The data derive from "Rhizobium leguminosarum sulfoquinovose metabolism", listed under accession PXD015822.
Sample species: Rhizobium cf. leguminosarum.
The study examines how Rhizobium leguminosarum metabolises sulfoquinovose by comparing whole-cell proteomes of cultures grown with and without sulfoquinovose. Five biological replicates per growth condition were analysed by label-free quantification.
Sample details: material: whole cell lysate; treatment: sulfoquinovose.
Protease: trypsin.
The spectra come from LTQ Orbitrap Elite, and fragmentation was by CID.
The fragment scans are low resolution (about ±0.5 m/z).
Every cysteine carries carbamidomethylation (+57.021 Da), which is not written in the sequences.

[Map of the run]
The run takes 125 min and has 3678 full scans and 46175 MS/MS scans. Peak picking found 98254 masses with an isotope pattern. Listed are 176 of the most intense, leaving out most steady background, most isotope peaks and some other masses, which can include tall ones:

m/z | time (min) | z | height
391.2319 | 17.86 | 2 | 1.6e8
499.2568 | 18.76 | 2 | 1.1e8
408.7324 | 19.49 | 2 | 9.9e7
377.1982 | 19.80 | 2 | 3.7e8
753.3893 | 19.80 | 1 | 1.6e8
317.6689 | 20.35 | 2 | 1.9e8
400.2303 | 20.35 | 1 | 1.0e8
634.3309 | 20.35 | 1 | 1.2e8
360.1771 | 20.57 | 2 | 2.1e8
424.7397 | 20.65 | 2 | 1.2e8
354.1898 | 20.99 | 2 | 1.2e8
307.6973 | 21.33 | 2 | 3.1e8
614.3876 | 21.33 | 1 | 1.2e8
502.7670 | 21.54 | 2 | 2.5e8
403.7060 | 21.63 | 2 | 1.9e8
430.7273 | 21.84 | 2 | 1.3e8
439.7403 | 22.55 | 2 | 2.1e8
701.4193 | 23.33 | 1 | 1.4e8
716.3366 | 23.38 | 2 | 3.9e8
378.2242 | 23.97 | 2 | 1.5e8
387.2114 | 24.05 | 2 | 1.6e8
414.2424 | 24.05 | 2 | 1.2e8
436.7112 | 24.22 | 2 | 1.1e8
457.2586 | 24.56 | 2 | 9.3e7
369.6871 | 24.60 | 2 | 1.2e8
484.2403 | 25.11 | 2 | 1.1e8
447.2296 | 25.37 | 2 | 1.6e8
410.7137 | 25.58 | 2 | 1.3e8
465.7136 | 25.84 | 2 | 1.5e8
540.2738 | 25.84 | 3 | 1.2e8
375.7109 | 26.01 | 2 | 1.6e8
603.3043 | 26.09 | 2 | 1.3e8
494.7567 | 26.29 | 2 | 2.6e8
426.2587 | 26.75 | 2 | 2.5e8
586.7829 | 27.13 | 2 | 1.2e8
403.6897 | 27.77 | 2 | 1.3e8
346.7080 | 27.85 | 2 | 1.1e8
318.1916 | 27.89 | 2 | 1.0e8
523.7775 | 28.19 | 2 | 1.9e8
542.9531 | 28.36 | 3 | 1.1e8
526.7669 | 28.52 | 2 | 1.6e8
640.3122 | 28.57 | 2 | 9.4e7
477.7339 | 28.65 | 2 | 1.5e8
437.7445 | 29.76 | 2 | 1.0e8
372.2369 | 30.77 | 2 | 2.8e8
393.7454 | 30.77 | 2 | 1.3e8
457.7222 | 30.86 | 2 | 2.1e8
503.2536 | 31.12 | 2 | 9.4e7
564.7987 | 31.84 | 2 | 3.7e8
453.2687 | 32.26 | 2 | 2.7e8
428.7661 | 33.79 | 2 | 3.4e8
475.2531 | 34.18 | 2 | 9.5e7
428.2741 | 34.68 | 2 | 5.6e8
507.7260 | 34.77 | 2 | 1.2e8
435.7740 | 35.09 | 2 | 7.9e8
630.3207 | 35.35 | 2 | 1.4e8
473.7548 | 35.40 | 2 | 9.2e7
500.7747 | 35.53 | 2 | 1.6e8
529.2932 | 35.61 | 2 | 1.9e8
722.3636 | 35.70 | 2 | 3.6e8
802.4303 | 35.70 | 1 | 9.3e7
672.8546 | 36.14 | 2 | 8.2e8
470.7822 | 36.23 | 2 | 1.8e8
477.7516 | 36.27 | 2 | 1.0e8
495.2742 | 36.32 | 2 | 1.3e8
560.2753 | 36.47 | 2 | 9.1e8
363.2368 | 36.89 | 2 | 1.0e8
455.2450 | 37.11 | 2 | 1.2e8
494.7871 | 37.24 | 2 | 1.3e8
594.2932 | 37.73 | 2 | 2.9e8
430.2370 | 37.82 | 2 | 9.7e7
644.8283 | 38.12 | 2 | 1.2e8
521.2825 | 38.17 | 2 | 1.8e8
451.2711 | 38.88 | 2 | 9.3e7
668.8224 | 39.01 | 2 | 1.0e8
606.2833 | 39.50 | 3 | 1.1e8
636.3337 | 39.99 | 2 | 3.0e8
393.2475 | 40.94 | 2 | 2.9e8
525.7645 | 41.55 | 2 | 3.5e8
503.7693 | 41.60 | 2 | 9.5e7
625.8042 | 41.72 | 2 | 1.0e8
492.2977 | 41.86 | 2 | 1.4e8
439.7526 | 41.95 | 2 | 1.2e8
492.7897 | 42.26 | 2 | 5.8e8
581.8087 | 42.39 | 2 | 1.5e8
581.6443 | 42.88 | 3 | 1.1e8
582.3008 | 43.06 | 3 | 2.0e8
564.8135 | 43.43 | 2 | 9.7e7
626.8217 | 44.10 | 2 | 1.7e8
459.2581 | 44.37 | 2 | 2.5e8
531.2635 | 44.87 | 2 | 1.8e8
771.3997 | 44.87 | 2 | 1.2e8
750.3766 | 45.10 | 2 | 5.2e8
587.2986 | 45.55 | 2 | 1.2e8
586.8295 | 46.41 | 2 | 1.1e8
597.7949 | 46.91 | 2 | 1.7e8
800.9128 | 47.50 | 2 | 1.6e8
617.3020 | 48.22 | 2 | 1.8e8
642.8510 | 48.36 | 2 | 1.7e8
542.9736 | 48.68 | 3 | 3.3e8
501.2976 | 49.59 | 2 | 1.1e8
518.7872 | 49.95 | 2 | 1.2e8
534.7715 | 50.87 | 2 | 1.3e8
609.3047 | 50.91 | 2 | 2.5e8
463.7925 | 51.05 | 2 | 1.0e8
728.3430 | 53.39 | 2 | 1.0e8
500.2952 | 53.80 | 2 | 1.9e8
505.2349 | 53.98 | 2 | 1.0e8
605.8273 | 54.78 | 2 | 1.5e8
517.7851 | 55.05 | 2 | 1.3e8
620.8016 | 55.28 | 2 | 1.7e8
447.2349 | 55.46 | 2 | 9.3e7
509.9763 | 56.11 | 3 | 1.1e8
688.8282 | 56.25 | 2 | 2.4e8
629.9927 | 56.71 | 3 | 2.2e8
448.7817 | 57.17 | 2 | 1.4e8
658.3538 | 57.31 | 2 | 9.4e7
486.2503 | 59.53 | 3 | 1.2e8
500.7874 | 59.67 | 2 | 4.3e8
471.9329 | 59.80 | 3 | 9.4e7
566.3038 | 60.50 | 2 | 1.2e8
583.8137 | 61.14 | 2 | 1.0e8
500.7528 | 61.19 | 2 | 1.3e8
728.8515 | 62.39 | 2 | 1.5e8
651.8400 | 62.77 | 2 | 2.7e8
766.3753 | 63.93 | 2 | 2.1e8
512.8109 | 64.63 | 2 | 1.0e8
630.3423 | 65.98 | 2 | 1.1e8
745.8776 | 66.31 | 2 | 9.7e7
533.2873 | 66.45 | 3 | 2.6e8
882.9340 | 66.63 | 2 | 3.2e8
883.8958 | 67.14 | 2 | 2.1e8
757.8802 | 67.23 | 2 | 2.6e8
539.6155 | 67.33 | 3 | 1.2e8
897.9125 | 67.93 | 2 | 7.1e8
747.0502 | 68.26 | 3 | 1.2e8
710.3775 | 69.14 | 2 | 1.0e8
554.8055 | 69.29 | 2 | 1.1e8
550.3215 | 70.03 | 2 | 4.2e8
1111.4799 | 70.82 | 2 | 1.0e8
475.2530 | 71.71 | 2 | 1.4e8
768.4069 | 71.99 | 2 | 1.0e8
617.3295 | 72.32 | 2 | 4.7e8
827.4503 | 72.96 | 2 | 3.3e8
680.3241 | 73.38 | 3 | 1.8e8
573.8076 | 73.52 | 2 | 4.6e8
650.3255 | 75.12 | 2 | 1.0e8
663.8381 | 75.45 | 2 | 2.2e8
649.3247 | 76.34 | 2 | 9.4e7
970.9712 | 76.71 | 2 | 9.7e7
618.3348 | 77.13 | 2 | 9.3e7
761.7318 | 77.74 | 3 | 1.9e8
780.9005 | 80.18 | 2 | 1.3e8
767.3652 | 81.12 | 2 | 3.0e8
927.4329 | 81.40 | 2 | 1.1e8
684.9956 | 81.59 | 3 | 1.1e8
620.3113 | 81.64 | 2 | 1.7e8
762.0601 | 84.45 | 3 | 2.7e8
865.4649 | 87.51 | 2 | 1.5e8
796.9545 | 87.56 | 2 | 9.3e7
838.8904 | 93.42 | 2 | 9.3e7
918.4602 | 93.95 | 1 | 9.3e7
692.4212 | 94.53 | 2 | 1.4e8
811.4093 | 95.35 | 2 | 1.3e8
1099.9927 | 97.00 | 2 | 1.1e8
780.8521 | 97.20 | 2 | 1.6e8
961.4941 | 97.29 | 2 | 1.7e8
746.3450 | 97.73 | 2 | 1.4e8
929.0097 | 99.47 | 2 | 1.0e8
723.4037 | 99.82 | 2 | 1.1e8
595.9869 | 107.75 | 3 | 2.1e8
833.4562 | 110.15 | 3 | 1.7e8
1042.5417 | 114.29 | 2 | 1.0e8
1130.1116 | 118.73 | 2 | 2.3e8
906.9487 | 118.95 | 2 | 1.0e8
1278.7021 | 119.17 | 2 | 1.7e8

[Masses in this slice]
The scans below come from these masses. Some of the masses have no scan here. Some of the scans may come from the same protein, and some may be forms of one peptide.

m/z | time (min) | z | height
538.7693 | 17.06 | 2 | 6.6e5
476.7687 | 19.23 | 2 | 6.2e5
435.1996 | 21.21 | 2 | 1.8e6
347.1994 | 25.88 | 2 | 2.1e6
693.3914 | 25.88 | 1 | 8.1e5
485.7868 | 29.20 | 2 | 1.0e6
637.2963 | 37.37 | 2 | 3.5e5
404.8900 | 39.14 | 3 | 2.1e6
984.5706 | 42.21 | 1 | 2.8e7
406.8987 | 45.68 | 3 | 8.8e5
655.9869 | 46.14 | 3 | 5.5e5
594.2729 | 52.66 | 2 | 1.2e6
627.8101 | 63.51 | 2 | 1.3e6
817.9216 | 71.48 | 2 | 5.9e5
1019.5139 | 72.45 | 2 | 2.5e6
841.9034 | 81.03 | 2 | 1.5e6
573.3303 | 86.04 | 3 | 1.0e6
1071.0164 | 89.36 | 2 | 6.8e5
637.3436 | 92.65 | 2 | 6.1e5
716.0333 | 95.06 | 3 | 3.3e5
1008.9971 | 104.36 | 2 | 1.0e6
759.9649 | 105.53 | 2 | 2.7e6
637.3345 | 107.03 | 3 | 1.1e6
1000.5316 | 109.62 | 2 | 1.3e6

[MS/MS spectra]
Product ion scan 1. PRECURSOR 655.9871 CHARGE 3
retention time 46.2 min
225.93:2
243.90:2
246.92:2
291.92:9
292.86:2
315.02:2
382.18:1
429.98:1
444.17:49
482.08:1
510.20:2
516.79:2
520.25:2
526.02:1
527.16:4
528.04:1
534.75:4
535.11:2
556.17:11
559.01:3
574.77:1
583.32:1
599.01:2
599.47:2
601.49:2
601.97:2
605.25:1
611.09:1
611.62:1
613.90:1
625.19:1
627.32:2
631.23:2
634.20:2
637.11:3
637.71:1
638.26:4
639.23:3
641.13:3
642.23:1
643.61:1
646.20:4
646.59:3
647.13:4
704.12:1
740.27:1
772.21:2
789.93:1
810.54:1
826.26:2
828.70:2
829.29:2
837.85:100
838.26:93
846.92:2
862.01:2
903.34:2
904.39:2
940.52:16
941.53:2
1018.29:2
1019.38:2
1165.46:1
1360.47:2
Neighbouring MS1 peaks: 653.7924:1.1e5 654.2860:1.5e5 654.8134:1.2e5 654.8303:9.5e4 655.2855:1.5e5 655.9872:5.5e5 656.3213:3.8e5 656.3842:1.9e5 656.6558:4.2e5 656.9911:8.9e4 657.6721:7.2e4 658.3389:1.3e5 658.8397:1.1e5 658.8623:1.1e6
Sequences that fit: {"YKPGFAHFDYVNPDAPK": 0.99}
Protein: Solute-binding protein family 5 domain-containing protein (A4A59_23240, A0A154IFF4, Rhizobium leguminosarum)
Fragment matches: b2 at 291.92, y3 at 315.02, y5 at 527.16, y5 isotope at 528.04, y15^3+ at 559.01, y6 at 641.13, y6 isotope at 642.23, b6-H2O at 646.20, b6-NH3 at 647.13, b14^2+ at 826.26, y15^2+ at 837.85, y8 at 903.34, y9 at 1018.29, y9 isotope at 1019.38

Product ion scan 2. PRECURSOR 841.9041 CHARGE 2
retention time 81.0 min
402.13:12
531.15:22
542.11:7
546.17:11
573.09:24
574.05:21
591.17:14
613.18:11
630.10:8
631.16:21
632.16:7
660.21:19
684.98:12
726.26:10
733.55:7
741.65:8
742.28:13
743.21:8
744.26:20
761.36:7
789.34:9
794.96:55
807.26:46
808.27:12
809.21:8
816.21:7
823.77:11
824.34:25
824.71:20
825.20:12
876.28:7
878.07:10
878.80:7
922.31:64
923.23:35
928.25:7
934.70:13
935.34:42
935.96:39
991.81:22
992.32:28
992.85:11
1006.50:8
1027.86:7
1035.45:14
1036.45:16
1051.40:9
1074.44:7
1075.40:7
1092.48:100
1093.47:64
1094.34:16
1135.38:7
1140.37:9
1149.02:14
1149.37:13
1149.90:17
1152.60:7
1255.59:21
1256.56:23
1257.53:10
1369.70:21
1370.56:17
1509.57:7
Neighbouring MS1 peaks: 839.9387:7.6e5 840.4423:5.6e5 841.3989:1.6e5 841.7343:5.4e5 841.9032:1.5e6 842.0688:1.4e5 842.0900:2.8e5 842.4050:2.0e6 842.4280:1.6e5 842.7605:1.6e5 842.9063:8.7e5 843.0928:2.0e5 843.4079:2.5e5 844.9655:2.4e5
Sequences that fit: {"EALNYGLDFEELNR": 0.99}
Protein: Solute-binding protein family 5 domain-containing protein (A4A59_23240, A0A154IFF4, Rhizobium leguminosarum)
Fragment matches: y3 at 402.13, y4 at 531.15, b5-H2O at 573.09, b5 at 591.17, b6-H2O at 630.10, b6-NH3 at 631.16, b6-NH3 isotope at 632.16, y5 at 660.21, y12^2+ at 742.28, b7-NH3 at 744.26, b7 at 761.36, y6-H2O at 789.34, y6 at 807.26, y6 isotope at 808.27, b8 at 876.28, y7 at 922.31, y7 isotope at 923.23, y8 at 1035.45, y9-H2O at 1074.44, y9 at 1092.48, y9 isotope at 1093.47, b10-NH3 at 1135.38, b10 at 1152.60, y10 at 1255.59

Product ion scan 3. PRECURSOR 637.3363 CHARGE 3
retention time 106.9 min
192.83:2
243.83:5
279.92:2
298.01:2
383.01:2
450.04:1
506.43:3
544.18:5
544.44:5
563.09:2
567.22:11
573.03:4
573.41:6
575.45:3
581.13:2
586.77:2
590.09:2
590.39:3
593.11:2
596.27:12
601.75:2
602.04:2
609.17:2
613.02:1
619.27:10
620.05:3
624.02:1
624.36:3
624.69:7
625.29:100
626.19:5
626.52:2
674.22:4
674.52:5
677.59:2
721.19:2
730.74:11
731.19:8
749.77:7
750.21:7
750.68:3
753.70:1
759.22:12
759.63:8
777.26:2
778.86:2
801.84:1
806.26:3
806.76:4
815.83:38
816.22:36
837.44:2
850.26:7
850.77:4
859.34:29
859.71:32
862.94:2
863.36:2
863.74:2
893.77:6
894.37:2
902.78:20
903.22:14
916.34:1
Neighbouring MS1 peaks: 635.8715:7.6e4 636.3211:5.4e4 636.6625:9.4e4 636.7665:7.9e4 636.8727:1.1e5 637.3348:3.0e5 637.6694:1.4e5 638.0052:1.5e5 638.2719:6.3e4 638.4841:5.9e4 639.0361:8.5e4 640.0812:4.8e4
Sequences that fit: {"DKKPGLYSMLDVLGLSSS": 0.99}
Protein: 4-hydroxy-tetrahydrodipicolinate reductase (dapB, A0A179BTT6, Rhizobium leguminosarum)
Fragment matches: b10^2+ at 567.22, b11^2+ at 625.29, b12^2+ at 674.52, b13^2+ at 730.74, b14^2+ or y8-H2O at 759.22, b15^2+ at 815.83, b16^2+ at 859.71, b17^2+ at 902.78

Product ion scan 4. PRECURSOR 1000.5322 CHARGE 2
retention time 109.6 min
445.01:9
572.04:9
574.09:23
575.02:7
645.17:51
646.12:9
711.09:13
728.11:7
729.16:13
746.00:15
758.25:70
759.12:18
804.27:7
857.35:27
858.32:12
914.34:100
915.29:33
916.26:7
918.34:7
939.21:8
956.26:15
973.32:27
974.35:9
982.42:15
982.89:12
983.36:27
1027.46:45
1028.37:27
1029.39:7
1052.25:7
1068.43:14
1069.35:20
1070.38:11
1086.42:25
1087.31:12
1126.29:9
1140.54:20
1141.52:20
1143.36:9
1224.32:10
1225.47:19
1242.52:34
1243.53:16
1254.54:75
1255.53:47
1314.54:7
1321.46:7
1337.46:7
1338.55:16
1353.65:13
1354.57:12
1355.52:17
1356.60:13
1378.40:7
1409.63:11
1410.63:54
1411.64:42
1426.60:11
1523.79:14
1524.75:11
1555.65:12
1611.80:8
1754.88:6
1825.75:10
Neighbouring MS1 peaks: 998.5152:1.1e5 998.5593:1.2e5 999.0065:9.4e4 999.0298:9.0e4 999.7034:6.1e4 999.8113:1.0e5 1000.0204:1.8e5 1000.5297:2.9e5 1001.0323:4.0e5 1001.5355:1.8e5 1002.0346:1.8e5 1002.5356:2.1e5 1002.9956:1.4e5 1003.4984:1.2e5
Sequences that fit: {"SGNMSLGVNLLGVLAEQAAR": 0.99}
Protein: a variant or close relative of 4-hydroxy-tetrahydrodipicolinate reductase (dapB, A0A179BTT6, Rhizobium leguminosarum)
Fragment matches: y4 at 445.01, b6-H2O at 572.04, y5 at 574.09, y5 isotope at 575.02, y6 at 645.17, y6 isotope at 646.12, b8-H2O at 728.11, b8-NH3 at 729.16, y7 at 758.25, y7 isotope at 759.12, y8 at 857.35, y8 isotope at 858.32, y9 at 914.34, y9 isotope at 915.29, b10-NH3 at 956.26, b10 at 973.32, b10 isotope at 974.35, y10 at 1027.46, y10 isotope at 1028.37, b11-H2O at 1068.43, b11-NH3 at 1069.35, b11-NH3 isotope at 1070.38, b11 at 1086.42, b11 isotope at 1087.31, y11 at 1140.54, b12 at 1143.36, b13-NH3 at 1225.47, b13 at 1242.52, b13 isotope at 1243.53, y12 at 1254.54, y12 isotope at 1255.53, b14-H2O at 1337.46, b14-NH3 at 1338.55, y13 at 1353.65, y13 isotope at 1354.57, b14 at 1355.52, b14 isotope at 1356.60, b15-NH3 at 1409.63, y14 at 1410.63, y14 isotope at 1411.64, b15 at 1426.60, y15 at 1523.79, y15 isotope at 1524.75, b16 at 1555.65, b18 at 1754.88, b19 at 1825.75

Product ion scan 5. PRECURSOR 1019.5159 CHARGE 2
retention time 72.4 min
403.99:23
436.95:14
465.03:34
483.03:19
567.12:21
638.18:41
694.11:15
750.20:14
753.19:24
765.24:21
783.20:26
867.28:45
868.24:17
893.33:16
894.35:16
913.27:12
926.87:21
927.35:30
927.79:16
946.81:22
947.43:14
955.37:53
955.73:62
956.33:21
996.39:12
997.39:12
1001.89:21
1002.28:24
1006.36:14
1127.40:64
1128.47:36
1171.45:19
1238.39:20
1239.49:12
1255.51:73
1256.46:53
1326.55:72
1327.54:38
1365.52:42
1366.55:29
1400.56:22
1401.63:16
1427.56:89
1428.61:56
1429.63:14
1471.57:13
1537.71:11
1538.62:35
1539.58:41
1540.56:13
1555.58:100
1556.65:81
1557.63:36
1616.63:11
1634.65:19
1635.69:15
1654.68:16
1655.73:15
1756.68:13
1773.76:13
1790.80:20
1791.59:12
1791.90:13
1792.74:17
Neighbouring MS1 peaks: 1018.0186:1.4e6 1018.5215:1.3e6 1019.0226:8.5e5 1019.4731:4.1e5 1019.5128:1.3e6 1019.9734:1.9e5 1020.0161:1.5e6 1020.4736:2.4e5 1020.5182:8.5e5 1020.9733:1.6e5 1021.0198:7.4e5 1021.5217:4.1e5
Sequences that fit: {"GAGPTVQTAQIFNDAYGVTK": 0.99}
Protein: ErfK/YbiS/YcfS/YnhG family protein (CUJ84_Chr004816, A0A2K9ZA60, Rhizobium leguminosarum)
Fragment matches: y4 at 403.99, b6-H2O at 465.03, b6 at 483.03, y5 at 567.12, y6 at 638.18, b8-H2O at 694.11, y7 at 753.19, b9-H2O at 765.24, b9 at 783.20, y8 at 867.28, y8 isotope at 868.24, b10-H2O at 893.33, b10-NH3 at 894.35, y17^2+ at 927.35, y18^2+ at 955.73, a11 or y9-H2O at 996.39, y9-NH3 at 997.39, b11-H2O at 1006.36, y10 at 1127.40, y10 isotope at 1128.47, b12 at 1171.45, y11-NH3 at 1238.39, y11-NH3 isotope at 1239.49, y11 at 1255.51, y11 isotope at 1256.46, y12 at 1326.55, y12 isotope at 1327.54, b14 at 1400.56, b14 isotope at 1401.63, y13 at 1427.56, y13 isotope at 1428.61, b15 at 1471.57, y14-NH3 at 1538.62, y14-NH3 isotope at 1539.58, y14 at 1555.58, y14 isotope at 1556.65, b16-H2O at 1616.63, b16 at 1634.65, b16 isotope at 1635.69, y15 at 1654.68, y15 isotope at 1655.73, b18-NH3 at 1773.76, b18 at 1790.80

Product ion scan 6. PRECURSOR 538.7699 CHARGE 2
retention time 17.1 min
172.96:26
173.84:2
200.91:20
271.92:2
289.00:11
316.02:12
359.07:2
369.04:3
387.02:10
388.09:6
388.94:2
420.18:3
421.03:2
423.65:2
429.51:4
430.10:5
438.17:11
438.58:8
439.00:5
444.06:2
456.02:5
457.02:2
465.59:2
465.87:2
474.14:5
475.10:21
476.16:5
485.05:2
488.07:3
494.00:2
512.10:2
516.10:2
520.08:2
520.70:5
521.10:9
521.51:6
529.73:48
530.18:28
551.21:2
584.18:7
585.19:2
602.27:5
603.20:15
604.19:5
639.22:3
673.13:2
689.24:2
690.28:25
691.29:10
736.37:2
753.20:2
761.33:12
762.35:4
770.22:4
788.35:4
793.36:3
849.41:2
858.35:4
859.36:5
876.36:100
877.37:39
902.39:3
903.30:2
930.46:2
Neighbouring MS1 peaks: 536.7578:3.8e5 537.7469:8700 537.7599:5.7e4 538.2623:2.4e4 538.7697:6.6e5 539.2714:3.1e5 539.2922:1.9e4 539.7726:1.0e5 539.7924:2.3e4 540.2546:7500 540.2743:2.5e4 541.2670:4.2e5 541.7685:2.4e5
Sequences that fit: {"TVDASQSVNR": 0.99}
Protein: Solute-binding protein family 5 domain-containing protein (A4A59_23240, A0A154IFF4, Rhizobium leguminosarum)
Fragment matches: a2 at 172.96, b2 at 200.91, y2 at 289.00, b3 at 316.02, a4 at 359.07, b4-H2O at 369.04, b4 at 387.02, y3 at 388.09, y3 isotope at 388.94, y8^2+ at 438.58, b5-H2O at 456.02, b5-H2O isotope at 457.02, b5 at 474.14, y4 at 475.10, y4 isotope at 476.16, precursor-H2O^2+ at 529.73, b6-H2O at 584.18, b6 at 602.27, y5 at 603.20, y5 isotope at 604.19, b7 at 689.24, y6 at 690.28, y6 isotope at 691.29, y7 at 761.33, y7 isotope at 762.35, b8-H2O at 770.22, b8 at 788.35, y8-H2O at 858.35, y8-NH3 at 859.36, y8 at 876.36, y8 isotope at 877.37, b9 at 902.39, b9 isotope at 903.30

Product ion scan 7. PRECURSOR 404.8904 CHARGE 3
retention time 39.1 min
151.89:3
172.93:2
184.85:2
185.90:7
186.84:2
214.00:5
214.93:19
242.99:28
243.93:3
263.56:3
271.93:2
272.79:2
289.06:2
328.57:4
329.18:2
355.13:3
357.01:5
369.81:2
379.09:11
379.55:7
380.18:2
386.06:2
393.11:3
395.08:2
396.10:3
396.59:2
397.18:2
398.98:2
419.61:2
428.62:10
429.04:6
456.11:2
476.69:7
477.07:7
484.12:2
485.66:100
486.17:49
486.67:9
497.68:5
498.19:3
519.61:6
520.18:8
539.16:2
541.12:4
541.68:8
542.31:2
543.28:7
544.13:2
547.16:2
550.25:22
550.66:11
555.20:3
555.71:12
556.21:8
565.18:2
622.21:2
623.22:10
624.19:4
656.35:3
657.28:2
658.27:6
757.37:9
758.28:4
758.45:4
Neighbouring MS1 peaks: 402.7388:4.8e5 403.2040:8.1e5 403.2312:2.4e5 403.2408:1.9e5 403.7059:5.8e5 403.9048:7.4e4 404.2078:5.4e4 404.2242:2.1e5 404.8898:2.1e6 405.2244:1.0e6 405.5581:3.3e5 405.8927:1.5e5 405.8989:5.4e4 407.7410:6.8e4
Sequences that fit: {"GDALAKDLGPGAK": 0.99}
Protein: LacI family transcriptional regulator (CUJ84_Chr005138, A0A2K9ZAZ5, Rhizobium leguminosarum)
Fragment matches: y5^2+ or b5^2+ at 214.93, y4-NH3 at 355.13, b4 at 357.01, y9^2+ at 428.62, y5 at 429.04, y10^2+ at 485.66, b11^2+ at 498.19, b6 at 556.21

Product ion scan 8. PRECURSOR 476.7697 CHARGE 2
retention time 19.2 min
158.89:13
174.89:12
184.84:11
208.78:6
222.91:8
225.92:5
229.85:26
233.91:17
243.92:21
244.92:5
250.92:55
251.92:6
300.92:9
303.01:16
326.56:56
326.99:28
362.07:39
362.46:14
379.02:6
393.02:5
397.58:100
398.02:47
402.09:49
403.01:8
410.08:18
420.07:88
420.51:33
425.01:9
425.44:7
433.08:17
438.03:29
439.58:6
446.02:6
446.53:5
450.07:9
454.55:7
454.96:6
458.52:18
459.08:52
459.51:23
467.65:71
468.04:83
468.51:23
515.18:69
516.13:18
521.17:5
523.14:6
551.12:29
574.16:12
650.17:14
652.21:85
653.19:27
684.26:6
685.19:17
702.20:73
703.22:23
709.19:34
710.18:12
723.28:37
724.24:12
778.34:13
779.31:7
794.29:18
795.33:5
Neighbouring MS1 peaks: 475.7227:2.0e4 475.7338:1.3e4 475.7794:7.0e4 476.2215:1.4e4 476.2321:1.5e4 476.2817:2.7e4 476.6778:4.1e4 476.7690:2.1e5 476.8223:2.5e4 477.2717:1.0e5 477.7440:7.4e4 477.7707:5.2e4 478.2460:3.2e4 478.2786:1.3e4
Sequences that fit: {"SAAAHLVQR": 0.99}
Protein: LacI family transcriptional regulator (A4A59_34965, A0A154I7L7, Rhizobium leguminosarum)
Fragment matches: b2 at 158.89, y1 at 174.89, b3 at 229.85, b4 at 300.92, y2 at 303.01, y5^2+ at 326.56, y6^2+ at 362.07, y7^2+ at 397.58, y3 at 402.09, y3 isotope at 403.01, a5 at 410.08, b5-H2O at 420.07, y8^2+ at 433.08, b5 at 438.03, precursor-H2O^2+ at 467.65, y4 at 515.18, y4 isotope at 516.13, a6 at 523.14, b6 at 551.12, b7 at 650.17, y5 at 652.21, y5 isotope at 653.19, y6 at 723.28, y6 isotope at 724.24, b8 at 778.34, b8 isotope at 779.31, y7 at 794.29, y7 isotope at 795.33

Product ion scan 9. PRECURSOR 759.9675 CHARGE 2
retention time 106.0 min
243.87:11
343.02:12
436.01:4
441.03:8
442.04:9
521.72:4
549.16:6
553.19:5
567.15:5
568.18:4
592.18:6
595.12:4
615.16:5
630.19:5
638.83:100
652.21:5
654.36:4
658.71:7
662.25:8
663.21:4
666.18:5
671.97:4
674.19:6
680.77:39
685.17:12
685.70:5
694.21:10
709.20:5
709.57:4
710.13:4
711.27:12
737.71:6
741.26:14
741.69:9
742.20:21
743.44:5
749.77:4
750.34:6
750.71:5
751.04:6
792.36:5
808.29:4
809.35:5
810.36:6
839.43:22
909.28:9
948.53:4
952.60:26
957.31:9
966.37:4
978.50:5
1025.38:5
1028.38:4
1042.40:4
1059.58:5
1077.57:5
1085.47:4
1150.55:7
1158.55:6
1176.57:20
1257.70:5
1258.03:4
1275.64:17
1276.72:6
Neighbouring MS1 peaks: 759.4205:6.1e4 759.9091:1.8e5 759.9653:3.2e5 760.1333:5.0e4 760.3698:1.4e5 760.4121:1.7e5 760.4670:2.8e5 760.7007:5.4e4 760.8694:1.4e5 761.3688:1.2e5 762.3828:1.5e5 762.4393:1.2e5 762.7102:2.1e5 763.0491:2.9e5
Sequences that fit: {"ELPNILGQLVVVPK": 0.99}
Protein: Solute-binding protein family 5 domain-containing protein (A4A59_23240, A0A154IFF4, Rhizobium leguminosarum)
Fragment matches: y2 at 243.87, y3 at 343.02, b4-H2O at 436.01, y4 at 442.04, b5-H2O at 549.16, b5 at 567.15, y12^2+ at 638.83, a6 at 652.21, y6 at 654.36, b6-H2O at 662.25, y8 at 839.43, y9 at 952.60, b9 at 978.50, b10-H2O at 1059.58, b10 at 1077.57, b11-H2O at 1158.55, b11 at 1176.57, b12-H2O at 1257.70, b12 at 1275.64

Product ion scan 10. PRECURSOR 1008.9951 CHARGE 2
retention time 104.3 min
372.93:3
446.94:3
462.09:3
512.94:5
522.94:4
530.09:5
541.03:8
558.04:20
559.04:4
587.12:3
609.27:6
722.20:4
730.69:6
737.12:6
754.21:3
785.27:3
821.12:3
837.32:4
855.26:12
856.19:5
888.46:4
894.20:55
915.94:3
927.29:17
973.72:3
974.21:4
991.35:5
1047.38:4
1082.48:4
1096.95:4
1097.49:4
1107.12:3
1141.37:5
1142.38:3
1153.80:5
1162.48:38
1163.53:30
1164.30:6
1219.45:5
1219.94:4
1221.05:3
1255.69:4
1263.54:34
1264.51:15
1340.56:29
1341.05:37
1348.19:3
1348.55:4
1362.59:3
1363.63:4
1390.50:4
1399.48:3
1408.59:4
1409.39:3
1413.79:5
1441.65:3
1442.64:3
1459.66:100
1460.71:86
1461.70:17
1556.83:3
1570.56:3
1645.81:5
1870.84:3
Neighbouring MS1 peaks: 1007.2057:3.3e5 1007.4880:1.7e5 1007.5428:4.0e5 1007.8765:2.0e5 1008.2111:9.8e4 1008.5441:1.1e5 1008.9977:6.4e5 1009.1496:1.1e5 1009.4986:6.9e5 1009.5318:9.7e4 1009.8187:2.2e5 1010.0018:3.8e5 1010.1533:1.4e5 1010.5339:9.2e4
Sequences that fit: {"WADGQPVTPEDVIFSLDK": 0.99}
Protein: Solute-binding protein family 5 domain-containing protein (A4A59_23240, A0A154IFF4, Rhizobium leguminosarum)
Fragment matches: b3 at 372.93, y4 at 462.09, a5 at 530.09, b5-NH3 at 541.03, b5 at 558.04, b5 isotope at 559.04, y5 at 609.27, y6 at 722.20, b7-NH3 at 737.12, b7 at 754.21, b8-H2O at 837.32, b8 at 855.26, b8 isotope at 856.19, y17^2+ at 915.94, y9-H2O at 1047.38, y10 at 1162.48, y10 isotope at 1163.53, y11 at 1263.54, y11 isotope at 1264.51, y12 at 1362.59, b13-H2O at 1390.50, b13 at 1408.59, y13-H2O at 1441.65, y13 at 1459.66, y13 isotope at 1460.71, b17 at 1870.84

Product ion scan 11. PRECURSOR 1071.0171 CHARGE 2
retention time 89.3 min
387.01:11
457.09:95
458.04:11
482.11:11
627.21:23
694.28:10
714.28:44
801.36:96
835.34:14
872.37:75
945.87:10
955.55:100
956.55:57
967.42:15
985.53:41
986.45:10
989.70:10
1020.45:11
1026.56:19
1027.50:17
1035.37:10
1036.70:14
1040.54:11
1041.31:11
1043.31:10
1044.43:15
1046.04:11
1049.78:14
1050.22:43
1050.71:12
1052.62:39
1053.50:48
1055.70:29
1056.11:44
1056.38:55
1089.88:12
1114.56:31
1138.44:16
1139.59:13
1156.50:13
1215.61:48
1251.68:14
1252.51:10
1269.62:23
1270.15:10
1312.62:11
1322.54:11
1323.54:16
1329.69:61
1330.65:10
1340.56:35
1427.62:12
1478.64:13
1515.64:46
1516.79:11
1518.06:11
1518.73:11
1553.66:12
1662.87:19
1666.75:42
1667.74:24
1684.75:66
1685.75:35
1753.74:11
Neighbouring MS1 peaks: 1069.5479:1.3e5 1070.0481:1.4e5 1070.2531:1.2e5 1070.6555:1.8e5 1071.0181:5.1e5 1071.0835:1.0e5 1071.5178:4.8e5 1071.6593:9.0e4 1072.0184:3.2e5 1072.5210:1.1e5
Sequences that fit: {"IDSYFWNTELASSGLPQGR": 0.99}
Protein: Solute-binding protein family 5 domain-containing protein (A4A59_23240, A0A154IFF4, Rhizobium leguminosarum)
Fragment matches: y4 at 457.09, y4 isotope at 458.04, y6 at 627.21, y7 at 714.28, y8 at 801.36, y9 at 872.37, y10-H2O at 967.42, y10 at 985.53, y10 isotope at 986.45, y11 at 1114.56, b9-H2O at 1138.44, b9-H2O isotope at 1139.59, b9 at 1156.50, y12 at 1215.61, b10 at 1269.62, y13-NH3 at 1312.62, b11-H2O at 1322.54, b11-NH3 at 1323.54, y13 at 1329.69, y13 isotope at 1330.65, b11 at 1340.56, b12 at 1427.62, y14 at 1515.64, y14 isotope at 1516.79, b14-H2O at 1553.66, y15 at 1662.87, b15-H2O at 1666.75, b15 at 1684.75, b15 isotope at 1685.75

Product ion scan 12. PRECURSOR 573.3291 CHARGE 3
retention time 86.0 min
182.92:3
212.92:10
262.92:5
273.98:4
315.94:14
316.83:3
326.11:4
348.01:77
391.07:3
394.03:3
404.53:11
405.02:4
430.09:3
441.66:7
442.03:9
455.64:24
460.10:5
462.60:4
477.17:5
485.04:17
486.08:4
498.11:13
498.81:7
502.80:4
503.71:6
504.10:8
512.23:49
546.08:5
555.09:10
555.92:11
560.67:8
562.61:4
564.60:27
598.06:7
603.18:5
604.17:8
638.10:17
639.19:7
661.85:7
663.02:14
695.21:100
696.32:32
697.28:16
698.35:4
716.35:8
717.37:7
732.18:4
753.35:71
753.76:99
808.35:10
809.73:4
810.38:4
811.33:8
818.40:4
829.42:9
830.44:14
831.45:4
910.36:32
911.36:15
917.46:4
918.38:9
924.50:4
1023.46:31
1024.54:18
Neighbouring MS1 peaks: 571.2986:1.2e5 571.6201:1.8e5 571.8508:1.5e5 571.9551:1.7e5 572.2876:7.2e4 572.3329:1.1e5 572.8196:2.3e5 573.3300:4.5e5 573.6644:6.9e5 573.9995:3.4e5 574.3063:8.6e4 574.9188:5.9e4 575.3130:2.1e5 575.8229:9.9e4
Sequences that fit: {"VLLANHYVIPLFYR": 0.99}
Protein: Solute-binding protein family 5 domain-containing protein (A4A59_23240, A0A154IFF4, Rhizobium leguminosarum)
Fragment matches: b2 at 212.92, b3 at 326.11, y5^2+ at 348.01, y6^2+ at 404.53, b8^2+ at 455.64, y3 at 485.04, y3 isotope at 486.08, b9^2+ at 512.23, b10^2+ at 560.67, y9^2+ at 604.17, y5 at 695.21, y5 isotope at 696.32, y12^2+ at 753.76, y6 at 808.35, y13^2+ at 809.73, b7 at 811.33, b8 at 910.36, b8 isotope at 911.36, b9 at 1023.46, b9 isotope at 1024.54

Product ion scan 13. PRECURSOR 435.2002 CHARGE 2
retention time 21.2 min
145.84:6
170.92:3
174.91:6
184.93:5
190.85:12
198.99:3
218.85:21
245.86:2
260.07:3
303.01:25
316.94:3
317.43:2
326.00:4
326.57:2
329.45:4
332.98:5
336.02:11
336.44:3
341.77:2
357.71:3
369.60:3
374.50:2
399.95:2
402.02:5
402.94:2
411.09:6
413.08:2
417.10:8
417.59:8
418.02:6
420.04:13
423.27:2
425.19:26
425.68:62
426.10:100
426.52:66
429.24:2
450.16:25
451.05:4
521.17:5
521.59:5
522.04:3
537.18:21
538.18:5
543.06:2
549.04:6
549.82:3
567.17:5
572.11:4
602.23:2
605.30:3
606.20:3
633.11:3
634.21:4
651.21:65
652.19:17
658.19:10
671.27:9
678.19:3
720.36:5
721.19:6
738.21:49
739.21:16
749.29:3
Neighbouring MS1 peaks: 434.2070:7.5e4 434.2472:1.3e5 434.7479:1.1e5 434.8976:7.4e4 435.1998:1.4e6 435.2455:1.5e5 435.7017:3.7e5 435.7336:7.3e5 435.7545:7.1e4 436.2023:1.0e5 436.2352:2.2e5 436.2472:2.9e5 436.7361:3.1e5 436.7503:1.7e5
Sequences that fit: {"MSNSM(ox)KR": 0.99}
Protein: LacI family transcriptional regulator (CUJ84_Chr005138, A0A2K9ZAZ5, Rhizobium leguminosarum)
Fragment matches: y1 at 174.91, a2 at 190.85, b2 at 218.85, y2 at 303.01, b3 at 332.98, b4-H2O at 402.02, b4 at 420.04, precursor-H2O^2+ at 426.10, y3 at 450.16, y3 isotope at 451.05, y4 at 537.18, y4 isotope at 538.18, b5-H2O at 549.04, b5 at 567.17, y5-NH3 at 634.21, y5 at 651.21, y5 isotope at 652.19, b6-NH3 at 678.19, y6-NH3 at 721.19, y6 at 738.21, y6 isotope at 739.21

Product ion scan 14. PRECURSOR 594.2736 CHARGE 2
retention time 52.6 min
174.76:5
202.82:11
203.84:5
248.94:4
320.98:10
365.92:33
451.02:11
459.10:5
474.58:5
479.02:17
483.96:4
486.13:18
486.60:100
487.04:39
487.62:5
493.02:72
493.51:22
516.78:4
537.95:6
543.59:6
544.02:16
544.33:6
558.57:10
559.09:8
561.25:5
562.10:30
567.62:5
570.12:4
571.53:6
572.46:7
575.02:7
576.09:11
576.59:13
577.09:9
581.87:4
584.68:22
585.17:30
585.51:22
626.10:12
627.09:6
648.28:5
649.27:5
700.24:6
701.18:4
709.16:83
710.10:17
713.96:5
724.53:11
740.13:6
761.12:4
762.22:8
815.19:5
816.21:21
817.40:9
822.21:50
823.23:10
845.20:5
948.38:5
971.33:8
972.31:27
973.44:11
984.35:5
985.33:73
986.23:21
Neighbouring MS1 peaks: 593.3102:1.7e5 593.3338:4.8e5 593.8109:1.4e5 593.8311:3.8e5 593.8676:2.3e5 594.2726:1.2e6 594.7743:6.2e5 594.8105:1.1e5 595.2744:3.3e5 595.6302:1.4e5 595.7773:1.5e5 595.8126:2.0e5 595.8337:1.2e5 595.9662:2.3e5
Sequences that fit: {"AMYLFNEDGK": 0.99}
Protein: ErfK/YbiS/YcfS/YnhG family protein (CUJ84_Chr004816, A0A2K9ZA60, Rhizobium leguminosarum)
Fragment matches: b2 at 202.82, b3 at 365.92, a4 at 451.02, b4 at 479.02, y8^2+ at 493.02, y5-H2O at 544.02, y9^2+ at 558.57, y5 at 562.10, precursor-H2O^2+ at 585.17, b5 at 626.10, b5 isotope at 627.09, y6 at 709.16, y6 isotope at 710.10, b6 at 740.13, y7 at 822.21, y7 isotope at 823.23, b8 at 984.35, y8 at 985.33, y8 isotope at 986.23

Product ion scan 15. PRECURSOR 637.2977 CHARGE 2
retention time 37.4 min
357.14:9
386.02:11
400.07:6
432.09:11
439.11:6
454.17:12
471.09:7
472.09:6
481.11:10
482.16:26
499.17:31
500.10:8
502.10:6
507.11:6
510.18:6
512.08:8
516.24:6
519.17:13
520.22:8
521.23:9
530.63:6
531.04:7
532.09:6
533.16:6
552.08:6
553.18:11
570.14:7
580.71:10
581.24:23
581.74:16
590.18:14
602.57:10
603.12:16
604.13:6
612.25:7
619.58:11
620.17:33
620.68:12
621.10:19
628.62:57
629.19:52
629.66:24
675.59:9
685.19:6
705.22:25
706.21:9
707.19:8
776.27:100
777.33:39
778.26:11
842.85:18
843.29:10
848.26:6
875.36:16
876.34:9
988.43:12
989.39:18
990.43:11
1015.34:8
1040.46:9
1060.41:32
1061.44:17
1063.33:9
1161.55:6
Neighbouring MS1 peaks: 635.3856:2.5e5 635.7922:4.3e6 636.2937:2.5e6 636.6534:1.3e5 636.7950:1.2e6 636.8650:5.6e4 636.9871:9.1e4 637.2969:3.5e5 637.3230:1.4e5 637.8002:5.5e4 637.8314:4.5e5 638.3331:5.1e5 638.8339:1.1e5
Sequences that fit: unassigned

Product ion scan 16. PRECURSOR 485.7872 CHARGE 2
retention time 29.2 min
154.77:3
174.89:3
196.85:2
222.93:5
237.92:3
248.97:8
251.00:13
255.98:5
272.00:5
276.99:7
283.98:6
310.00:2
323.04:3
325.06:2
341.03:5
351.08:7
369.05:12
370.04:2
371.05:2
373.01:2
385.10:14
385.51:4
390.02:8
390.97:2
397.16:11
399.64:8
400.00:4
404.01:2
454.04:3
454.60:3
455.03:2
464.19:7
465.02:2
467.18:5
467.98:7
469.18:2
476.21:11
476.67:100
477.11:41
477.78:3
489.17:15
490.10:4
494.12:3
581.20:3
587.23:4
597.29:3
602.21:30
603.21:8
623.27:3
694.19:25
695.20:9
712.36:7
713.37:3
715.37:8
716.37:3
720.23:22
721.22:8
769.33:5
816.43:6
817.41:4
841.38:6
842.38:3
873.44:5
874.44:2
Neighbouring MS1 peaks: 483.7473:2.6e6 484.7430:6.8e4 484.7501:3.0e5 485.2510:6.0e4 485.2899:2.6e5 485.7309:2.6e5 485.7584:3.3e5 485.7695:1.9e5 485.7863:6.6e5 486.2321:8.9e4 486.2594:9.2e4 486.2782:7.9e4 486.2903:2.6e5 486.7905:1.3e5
Sequences that fit: {"PGTIIVNTR": 0.99}
Protein: ErfK/YbiS/YcfS/YnhG family protein (CUJ84_Chr004816, A0A2K9ZA60, Rhizobium leguminosarum)
Fragment matches: y1 at 174.89, b3-H2O at 237.92, b3 at 255.98, b4-H2O at 351.08, b4 at 369.05, b4 isotope at 370.04, y3-NH3 at 373.01, y3 at 390.02, y3 isotope at 390.97, y7-H2O^2+ at 399.64, b5-H2O at 464.19, b5-H2O isotope at 465.02, precursor-H2O^2+ at 476.67, y4 at 489.17, y4 isotope at 490.10, b6 at 581.20, y5 at 602.21, y5 isotope at 603.21, y6 at 715.37, y6 isotope at 716.37, y7 at 816.43, y8 at 873.44, y8 isotope at 874.44

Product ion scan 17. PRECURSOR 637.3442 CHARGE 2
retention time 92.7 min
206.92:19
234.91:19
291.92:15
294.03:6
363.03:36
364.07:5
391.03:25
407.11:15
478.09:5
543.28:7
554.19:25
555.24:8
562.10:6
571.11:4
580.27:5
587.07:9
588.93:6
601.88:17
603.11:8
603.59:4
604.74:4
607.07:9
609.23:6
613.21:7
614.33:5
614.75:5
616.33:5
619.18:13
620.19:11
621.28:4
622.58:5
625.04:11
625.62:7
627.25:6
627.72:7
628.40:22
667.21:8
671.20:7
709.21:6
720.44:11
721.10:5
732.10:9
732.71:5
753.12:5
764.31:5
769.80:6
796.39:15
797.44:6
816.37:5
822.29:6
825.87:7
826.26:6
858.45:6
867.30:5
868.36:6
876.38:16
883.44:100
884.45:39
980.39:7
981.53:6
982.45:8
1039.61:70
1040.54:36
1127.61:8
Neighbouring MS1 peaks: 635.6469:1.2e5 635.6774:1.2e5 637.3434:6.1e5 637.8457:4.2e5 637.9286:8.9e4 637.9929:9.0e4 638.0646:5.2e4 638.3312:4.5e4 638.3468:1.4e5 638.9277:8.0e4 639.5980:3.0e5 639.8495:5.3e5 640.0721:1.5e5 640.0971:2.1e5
Sequences that fit: {"AYGVSELFLFK": 0.99}
Protein: Iron-responsive transcriptional regulator RirA (rirA, A0ACD5F660, Rhizobium leguminosarum)
Fragment matches: a2 at 206.92, b2 at 234.91, b3 at 291.92, y2 at 294.03, a4 at 363.03, b4 at 391.03, y3 at 407.11, b5 at 478.09, y4 at 554.19, y4 isotope at 555.24, y10^2+ at 601.88, b6 at 607.07, precursor-H2O^2+ at 628.40, y5 at 667.21, b7 at 720.44, y6 at 796.39, y6 isotope at 797.44, b8 at 867.30, y7 at 883.44, y7 isotope at 884.45, b9 at 980.39, y8 at 982.45, y9 at 1039.61, y9 isotope at 1040.54, b10 at 1127.61

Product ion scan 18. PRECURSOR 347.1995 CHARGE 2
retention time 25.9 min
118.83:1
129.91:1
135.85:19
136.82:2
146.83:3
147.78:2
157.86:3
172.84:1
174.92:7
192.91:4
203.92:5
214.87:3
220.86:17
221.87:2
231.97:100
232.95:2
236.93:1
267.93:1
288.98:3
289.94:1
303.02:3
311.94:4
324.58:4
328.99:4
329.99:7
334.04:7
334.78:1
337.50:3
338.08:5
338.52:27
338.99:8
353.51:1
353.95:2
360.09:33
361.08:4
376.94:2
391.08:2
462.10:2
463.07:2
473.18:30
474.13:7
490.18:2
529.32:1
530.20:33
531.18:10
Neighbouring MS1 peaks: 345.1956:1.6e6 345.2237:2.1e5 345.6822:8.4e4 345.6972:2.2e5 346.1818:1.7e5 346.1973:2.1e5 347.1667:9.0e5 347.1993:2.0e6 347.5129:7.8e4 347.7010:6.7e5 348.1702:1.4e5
Sequences that fit: {"YGIGVGK": 0.95}
Protein: ErfK/YbiS/YcfS/YnhG family protein (CUJ84_Chr004816, A0A2K9ZA60, Rhizobium leguminosarum)
Fragment matches: y1 at 146.83, a2 at 192.91, b2 at 220.86, y3 at 303.02, b3 at 334.04, precursor-H2O^2+ at 338.08, precursor-NH3^2+ at 338.99, y4 at 360.09, y4 isotope at 361.08, a5 at 462.10, y5 at 473.18, y5 isotope at 474.13, y6 at 530.20, y6 isotope at 531.18

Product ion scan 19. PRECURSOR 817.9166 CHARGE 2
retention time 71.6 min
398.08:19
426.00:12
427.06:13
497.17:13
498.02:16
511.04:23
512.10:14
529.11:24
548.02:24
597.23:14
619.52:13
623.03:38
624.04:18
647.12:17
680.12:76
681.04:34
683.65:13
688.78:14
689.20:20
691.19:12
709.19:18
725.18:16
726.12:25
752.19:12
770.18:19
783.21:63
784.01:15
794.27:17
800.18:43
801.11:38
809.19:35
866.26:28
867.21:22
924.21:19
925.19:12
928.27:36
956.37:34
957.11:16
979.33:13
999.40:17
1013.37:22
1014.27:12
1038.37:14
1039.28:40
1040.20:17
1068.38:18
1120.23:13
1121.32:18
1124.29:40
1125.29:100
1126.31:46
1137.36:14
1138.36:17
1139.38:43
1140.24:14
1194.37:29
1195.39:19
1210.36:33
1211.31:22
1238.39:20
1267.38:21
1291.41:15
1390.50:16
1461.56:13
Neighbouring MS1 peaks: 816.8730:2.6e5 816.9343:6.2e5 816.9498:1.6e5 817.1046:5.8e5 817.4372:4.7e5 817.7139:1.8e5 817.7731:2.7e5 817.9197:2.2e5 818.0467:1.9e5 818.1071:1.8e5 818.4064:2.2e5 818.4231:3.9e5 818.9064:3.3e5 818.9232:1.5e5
Sequences that fit: no reliable match

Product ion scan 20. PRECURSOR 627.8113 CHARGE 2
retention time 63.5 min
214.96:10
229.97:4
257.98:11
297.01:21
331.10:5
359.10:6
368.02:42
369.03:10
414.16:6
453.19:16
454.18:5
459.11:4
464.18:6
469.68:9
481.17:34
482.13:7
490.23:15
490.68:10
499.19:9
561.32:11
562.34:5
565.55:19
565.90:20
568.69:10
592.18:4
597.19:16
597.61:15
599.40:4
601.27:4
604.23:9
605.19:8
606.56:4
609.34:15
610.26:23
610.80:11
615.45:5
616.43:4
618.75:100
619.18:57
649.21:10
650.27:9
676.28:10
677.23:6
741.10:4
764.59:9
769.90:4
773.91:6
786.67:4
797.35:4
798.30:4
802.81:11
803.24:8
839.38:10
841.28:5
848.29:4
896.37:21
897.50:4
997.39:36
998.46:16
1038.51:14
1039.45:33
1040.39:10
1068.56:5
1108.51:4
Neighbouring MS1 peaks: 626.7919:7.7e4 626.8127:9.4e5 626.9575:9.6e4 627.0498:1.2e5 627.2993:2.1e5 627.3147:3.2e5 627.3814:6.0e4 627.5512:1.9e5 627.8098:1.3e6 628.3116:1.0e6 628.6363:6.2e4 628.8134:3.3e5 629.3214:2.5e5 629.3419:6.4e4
Sequences that fit: {"WATGYDFPAVK": 0.99}
Protein: Solute-binding protein family 5 domain-containing protein (A4A59_23240, A0A154IFF4, Rhizobium leguminosarum)
Fragment matches: a2 at 229.97, b2 at 257.98, a3 at 331.10, b3 at 359.10, y4 at 414.16, y9^2+ at 499.19, y5 at 561.32, y5 isotope at 562.34, precursor-H2O^2+ at 618.75, y6 at 676.28, y7 at 839.38, b7 at 841.28, y8 at 896.37, y8 isotope at 897.50, y9 at 997.39, y9 isotope at 998.46, y10 at 1068.56, b10 at 1108.51

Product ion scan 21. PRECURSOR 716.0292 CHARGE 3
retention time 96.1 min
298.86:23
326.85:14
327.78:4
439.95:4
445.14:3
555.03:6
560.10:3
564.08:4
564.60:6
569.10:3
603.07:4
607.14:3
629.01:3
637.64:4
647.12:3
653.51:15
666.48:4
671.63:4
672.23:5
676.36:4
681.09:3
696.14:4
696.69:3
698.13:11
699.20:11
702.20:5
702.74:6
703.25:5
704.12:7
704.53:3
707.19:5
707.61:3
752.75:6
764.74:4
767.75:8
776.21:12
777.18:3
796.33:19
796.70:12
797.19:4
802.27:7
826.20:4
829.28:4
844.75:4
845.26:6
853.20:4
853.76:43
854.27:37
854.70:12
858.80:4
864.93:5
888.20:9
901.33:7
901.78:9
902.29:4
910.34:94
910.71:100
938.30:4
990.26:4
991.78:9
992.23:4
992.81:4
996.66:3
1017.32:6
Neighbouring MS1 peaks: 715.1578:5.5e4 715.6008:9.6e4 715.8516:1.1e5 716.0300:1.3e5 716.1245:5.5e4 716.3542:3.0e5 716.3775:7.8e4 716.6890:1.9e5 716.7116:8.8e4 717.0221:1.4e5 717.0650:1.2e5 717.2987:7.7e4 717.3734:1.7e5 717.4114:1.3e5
Sequences that fit: unassigned

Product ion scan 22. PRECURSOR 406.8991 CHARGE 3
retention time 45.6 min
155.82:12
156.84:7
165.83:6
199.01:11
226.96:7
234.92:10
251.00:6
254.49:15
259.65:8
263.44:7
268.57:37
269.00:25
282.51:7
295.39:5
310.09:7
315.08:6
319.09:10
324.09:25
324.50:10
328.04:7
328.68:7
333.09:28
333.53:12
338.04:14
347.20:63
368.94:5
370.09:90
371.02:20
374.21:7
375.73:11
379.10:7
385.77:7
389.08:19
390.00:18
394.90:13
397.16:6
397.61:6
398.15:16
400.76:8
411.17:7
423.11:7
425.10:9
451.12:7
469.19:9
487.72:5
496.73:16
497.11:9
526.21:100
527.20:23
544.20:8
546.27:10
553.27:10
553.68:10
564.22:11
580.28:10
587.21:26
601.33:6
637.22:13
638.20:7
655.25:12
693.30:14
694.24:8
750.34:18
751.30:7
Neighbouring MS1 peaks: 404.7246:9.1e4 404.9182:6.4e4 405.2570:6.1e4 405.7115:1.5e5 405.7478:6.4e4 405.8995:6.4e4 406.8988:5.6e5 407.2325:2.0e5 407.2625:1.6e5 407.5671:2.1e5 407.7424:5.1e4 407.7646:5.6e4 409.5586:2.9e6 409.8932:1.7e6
Sequences that fit: {"LIHSIEGVTLH": 0.99}
Protein: 4-hydroxy-tetrahydrodipicolinate reductase (dapB, A0A179BTT6, Rhizobium leguminosarum)
Fragment matches: a2 at 199.01, y2 at 269.00, b5^2+ at 282.51, y6^2+ at 328.04, b6^2+ at 347.20, y3 at 370.09, y3 isotope at 371.02, b7^2+ or y7-H2O^2+ at 375.73, b8^2+ at 425.10, y4 at 469.19, y9^2+ at 496.73, y5 at 526.21, y5 isotope at 527.20, b5-H2O at 546.27, y10^2+ at 553.27, b5 at 564.22, y6 at 655.25, b6 at 693.30, b6 isotope at 694.24, b7 at 750.34, b7 isotope at 751.30

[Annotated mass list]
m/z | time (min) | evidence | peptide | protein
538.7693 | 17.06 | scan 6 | TVDASQSVNR | Solute-binding protein family 5 domain-containing protein (A0A154IFF4)
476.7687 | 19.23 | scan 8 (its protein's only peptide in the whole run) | SAAAHLVQR | LacI family transcriptional regulator (A0A154I7L7) (rests on one peptide)
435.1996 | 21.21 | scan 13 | MSNSM(ox)KR | LacI family transcriptional regulator (A0A2K9ZAZ5)
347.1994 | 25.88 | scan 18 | YGIGVGK | ErfK/YbiS/YcfS/YnhG family protein (A0A2K9ZA60)
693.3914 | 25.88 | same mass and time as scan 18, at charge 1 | YGIGVGK | ErfK/YbiS/YcfS/YnhG family protein (A0A2K9ZA60)
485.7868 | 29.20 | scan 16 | PGTIIVNTR | ErfK/YbiS/YcfS/YnhG family protein (A0A2K9ZA60)
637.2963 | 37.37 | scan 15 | not assigned | -
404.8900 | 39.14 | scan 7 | GDALAKDLGPGAK | LacI family transcriptional regulator (A0A2K9ZAZ5)
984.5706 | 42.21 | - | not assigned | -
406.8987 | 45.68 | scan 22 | LIHSIEGVTLH | dapB
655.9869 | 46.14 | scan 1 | YKPGFAHFDYVNPDAPK | Solute-binding protein family 5 domain-containing protein (A0A154IFF4)
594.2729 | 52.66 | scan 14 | AMYLFNEDGK | ErfK/YbiS/YcfS/YnhG family protein (A0A2K9ZA60)
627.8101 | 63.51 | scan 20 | WATGYDFPAVK | Solute-binding protein family 5 domain-containing protein (A0A154IFF4)
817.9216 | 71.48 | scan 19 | not assigned | -
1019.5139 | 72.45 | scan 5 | GAGPTVQTAQIFNDAYGVTK | ErfK/YbiS/YcfS/YnhG family protein (A0A2K9ZA60)
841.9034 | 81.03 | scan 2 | EALNYGLDFEELNR | Solute-binding protein family 5 domain-containing protein (A0A154IFF4)
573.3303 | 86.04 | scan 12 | VLLANHYVIPLFYR | Solute-binding protein family 5 domain-containing protein (A0A154IFF4)
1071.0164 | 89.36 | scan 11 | IDSYFWNTELASSGLPQGR | Solute-binding protein family 5 domain-containing protein (A0A154IFF4)
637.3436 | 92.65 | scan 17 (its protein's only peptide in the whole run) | AYGVSELFLFK | rirA (rests on one peptide)
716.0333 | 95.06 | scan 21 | not assigned | -
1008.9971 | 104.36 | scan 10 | WADGQPVTPEDVIFSLDK | Solute-binding protein family 5 domain-containing protein (A0A154IFF4)
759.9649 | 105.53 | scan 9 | ELPNILGQLVVVPK | Solute-binding protein family 5 domain-containing protein (A0A154IFF4)
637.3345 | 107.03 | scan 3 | DKKPGLYSMLDVLGLSSS | dapB
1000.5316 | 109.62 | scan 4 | SGNMSLGVNLLGVLAEQAAR | a variant or close relative of dapB

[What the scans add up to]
- Scans 1, 2, 6, 9, 10, 11, 12 and 20: 8 peptides of Solute-binding protein family 5 domain-containing protein (A4A59_23240, A0A154IFF4, Rhizobium leguminosarum). These scans cover residues 42-58, 131-148, 185-198, 294-304, 342-355, 365-383, 480-489 and 563-576 of its 610 residues.
- Scans 3, 4 and 22: 3 peptides of 4-hydroxy-tetrahydrodipicolinate reductase (dapB, A0A179BTT6, Rhizobium leguminosarum) or of its close relatives.
- Scans 5, 14, 16 and 18: 4 peptides of ErfK/YbiS/YcfS/YnhG family protein (CUJ84_Chr004816, A0A2K9ZA60, Rhizobium leguminosarum). These scans cover residues 34-53, 84-92, 108-114 and 167-176 of its 227 residues.
- Scans 7 and 13: 2 peptides of LacI family transcriptional regulator (CUJ84_Chr005138, A0A2K9ZAZ5, Rhizobium leguminosarum). These scans cover residues 1-7 and 166-178 of its 328 residues.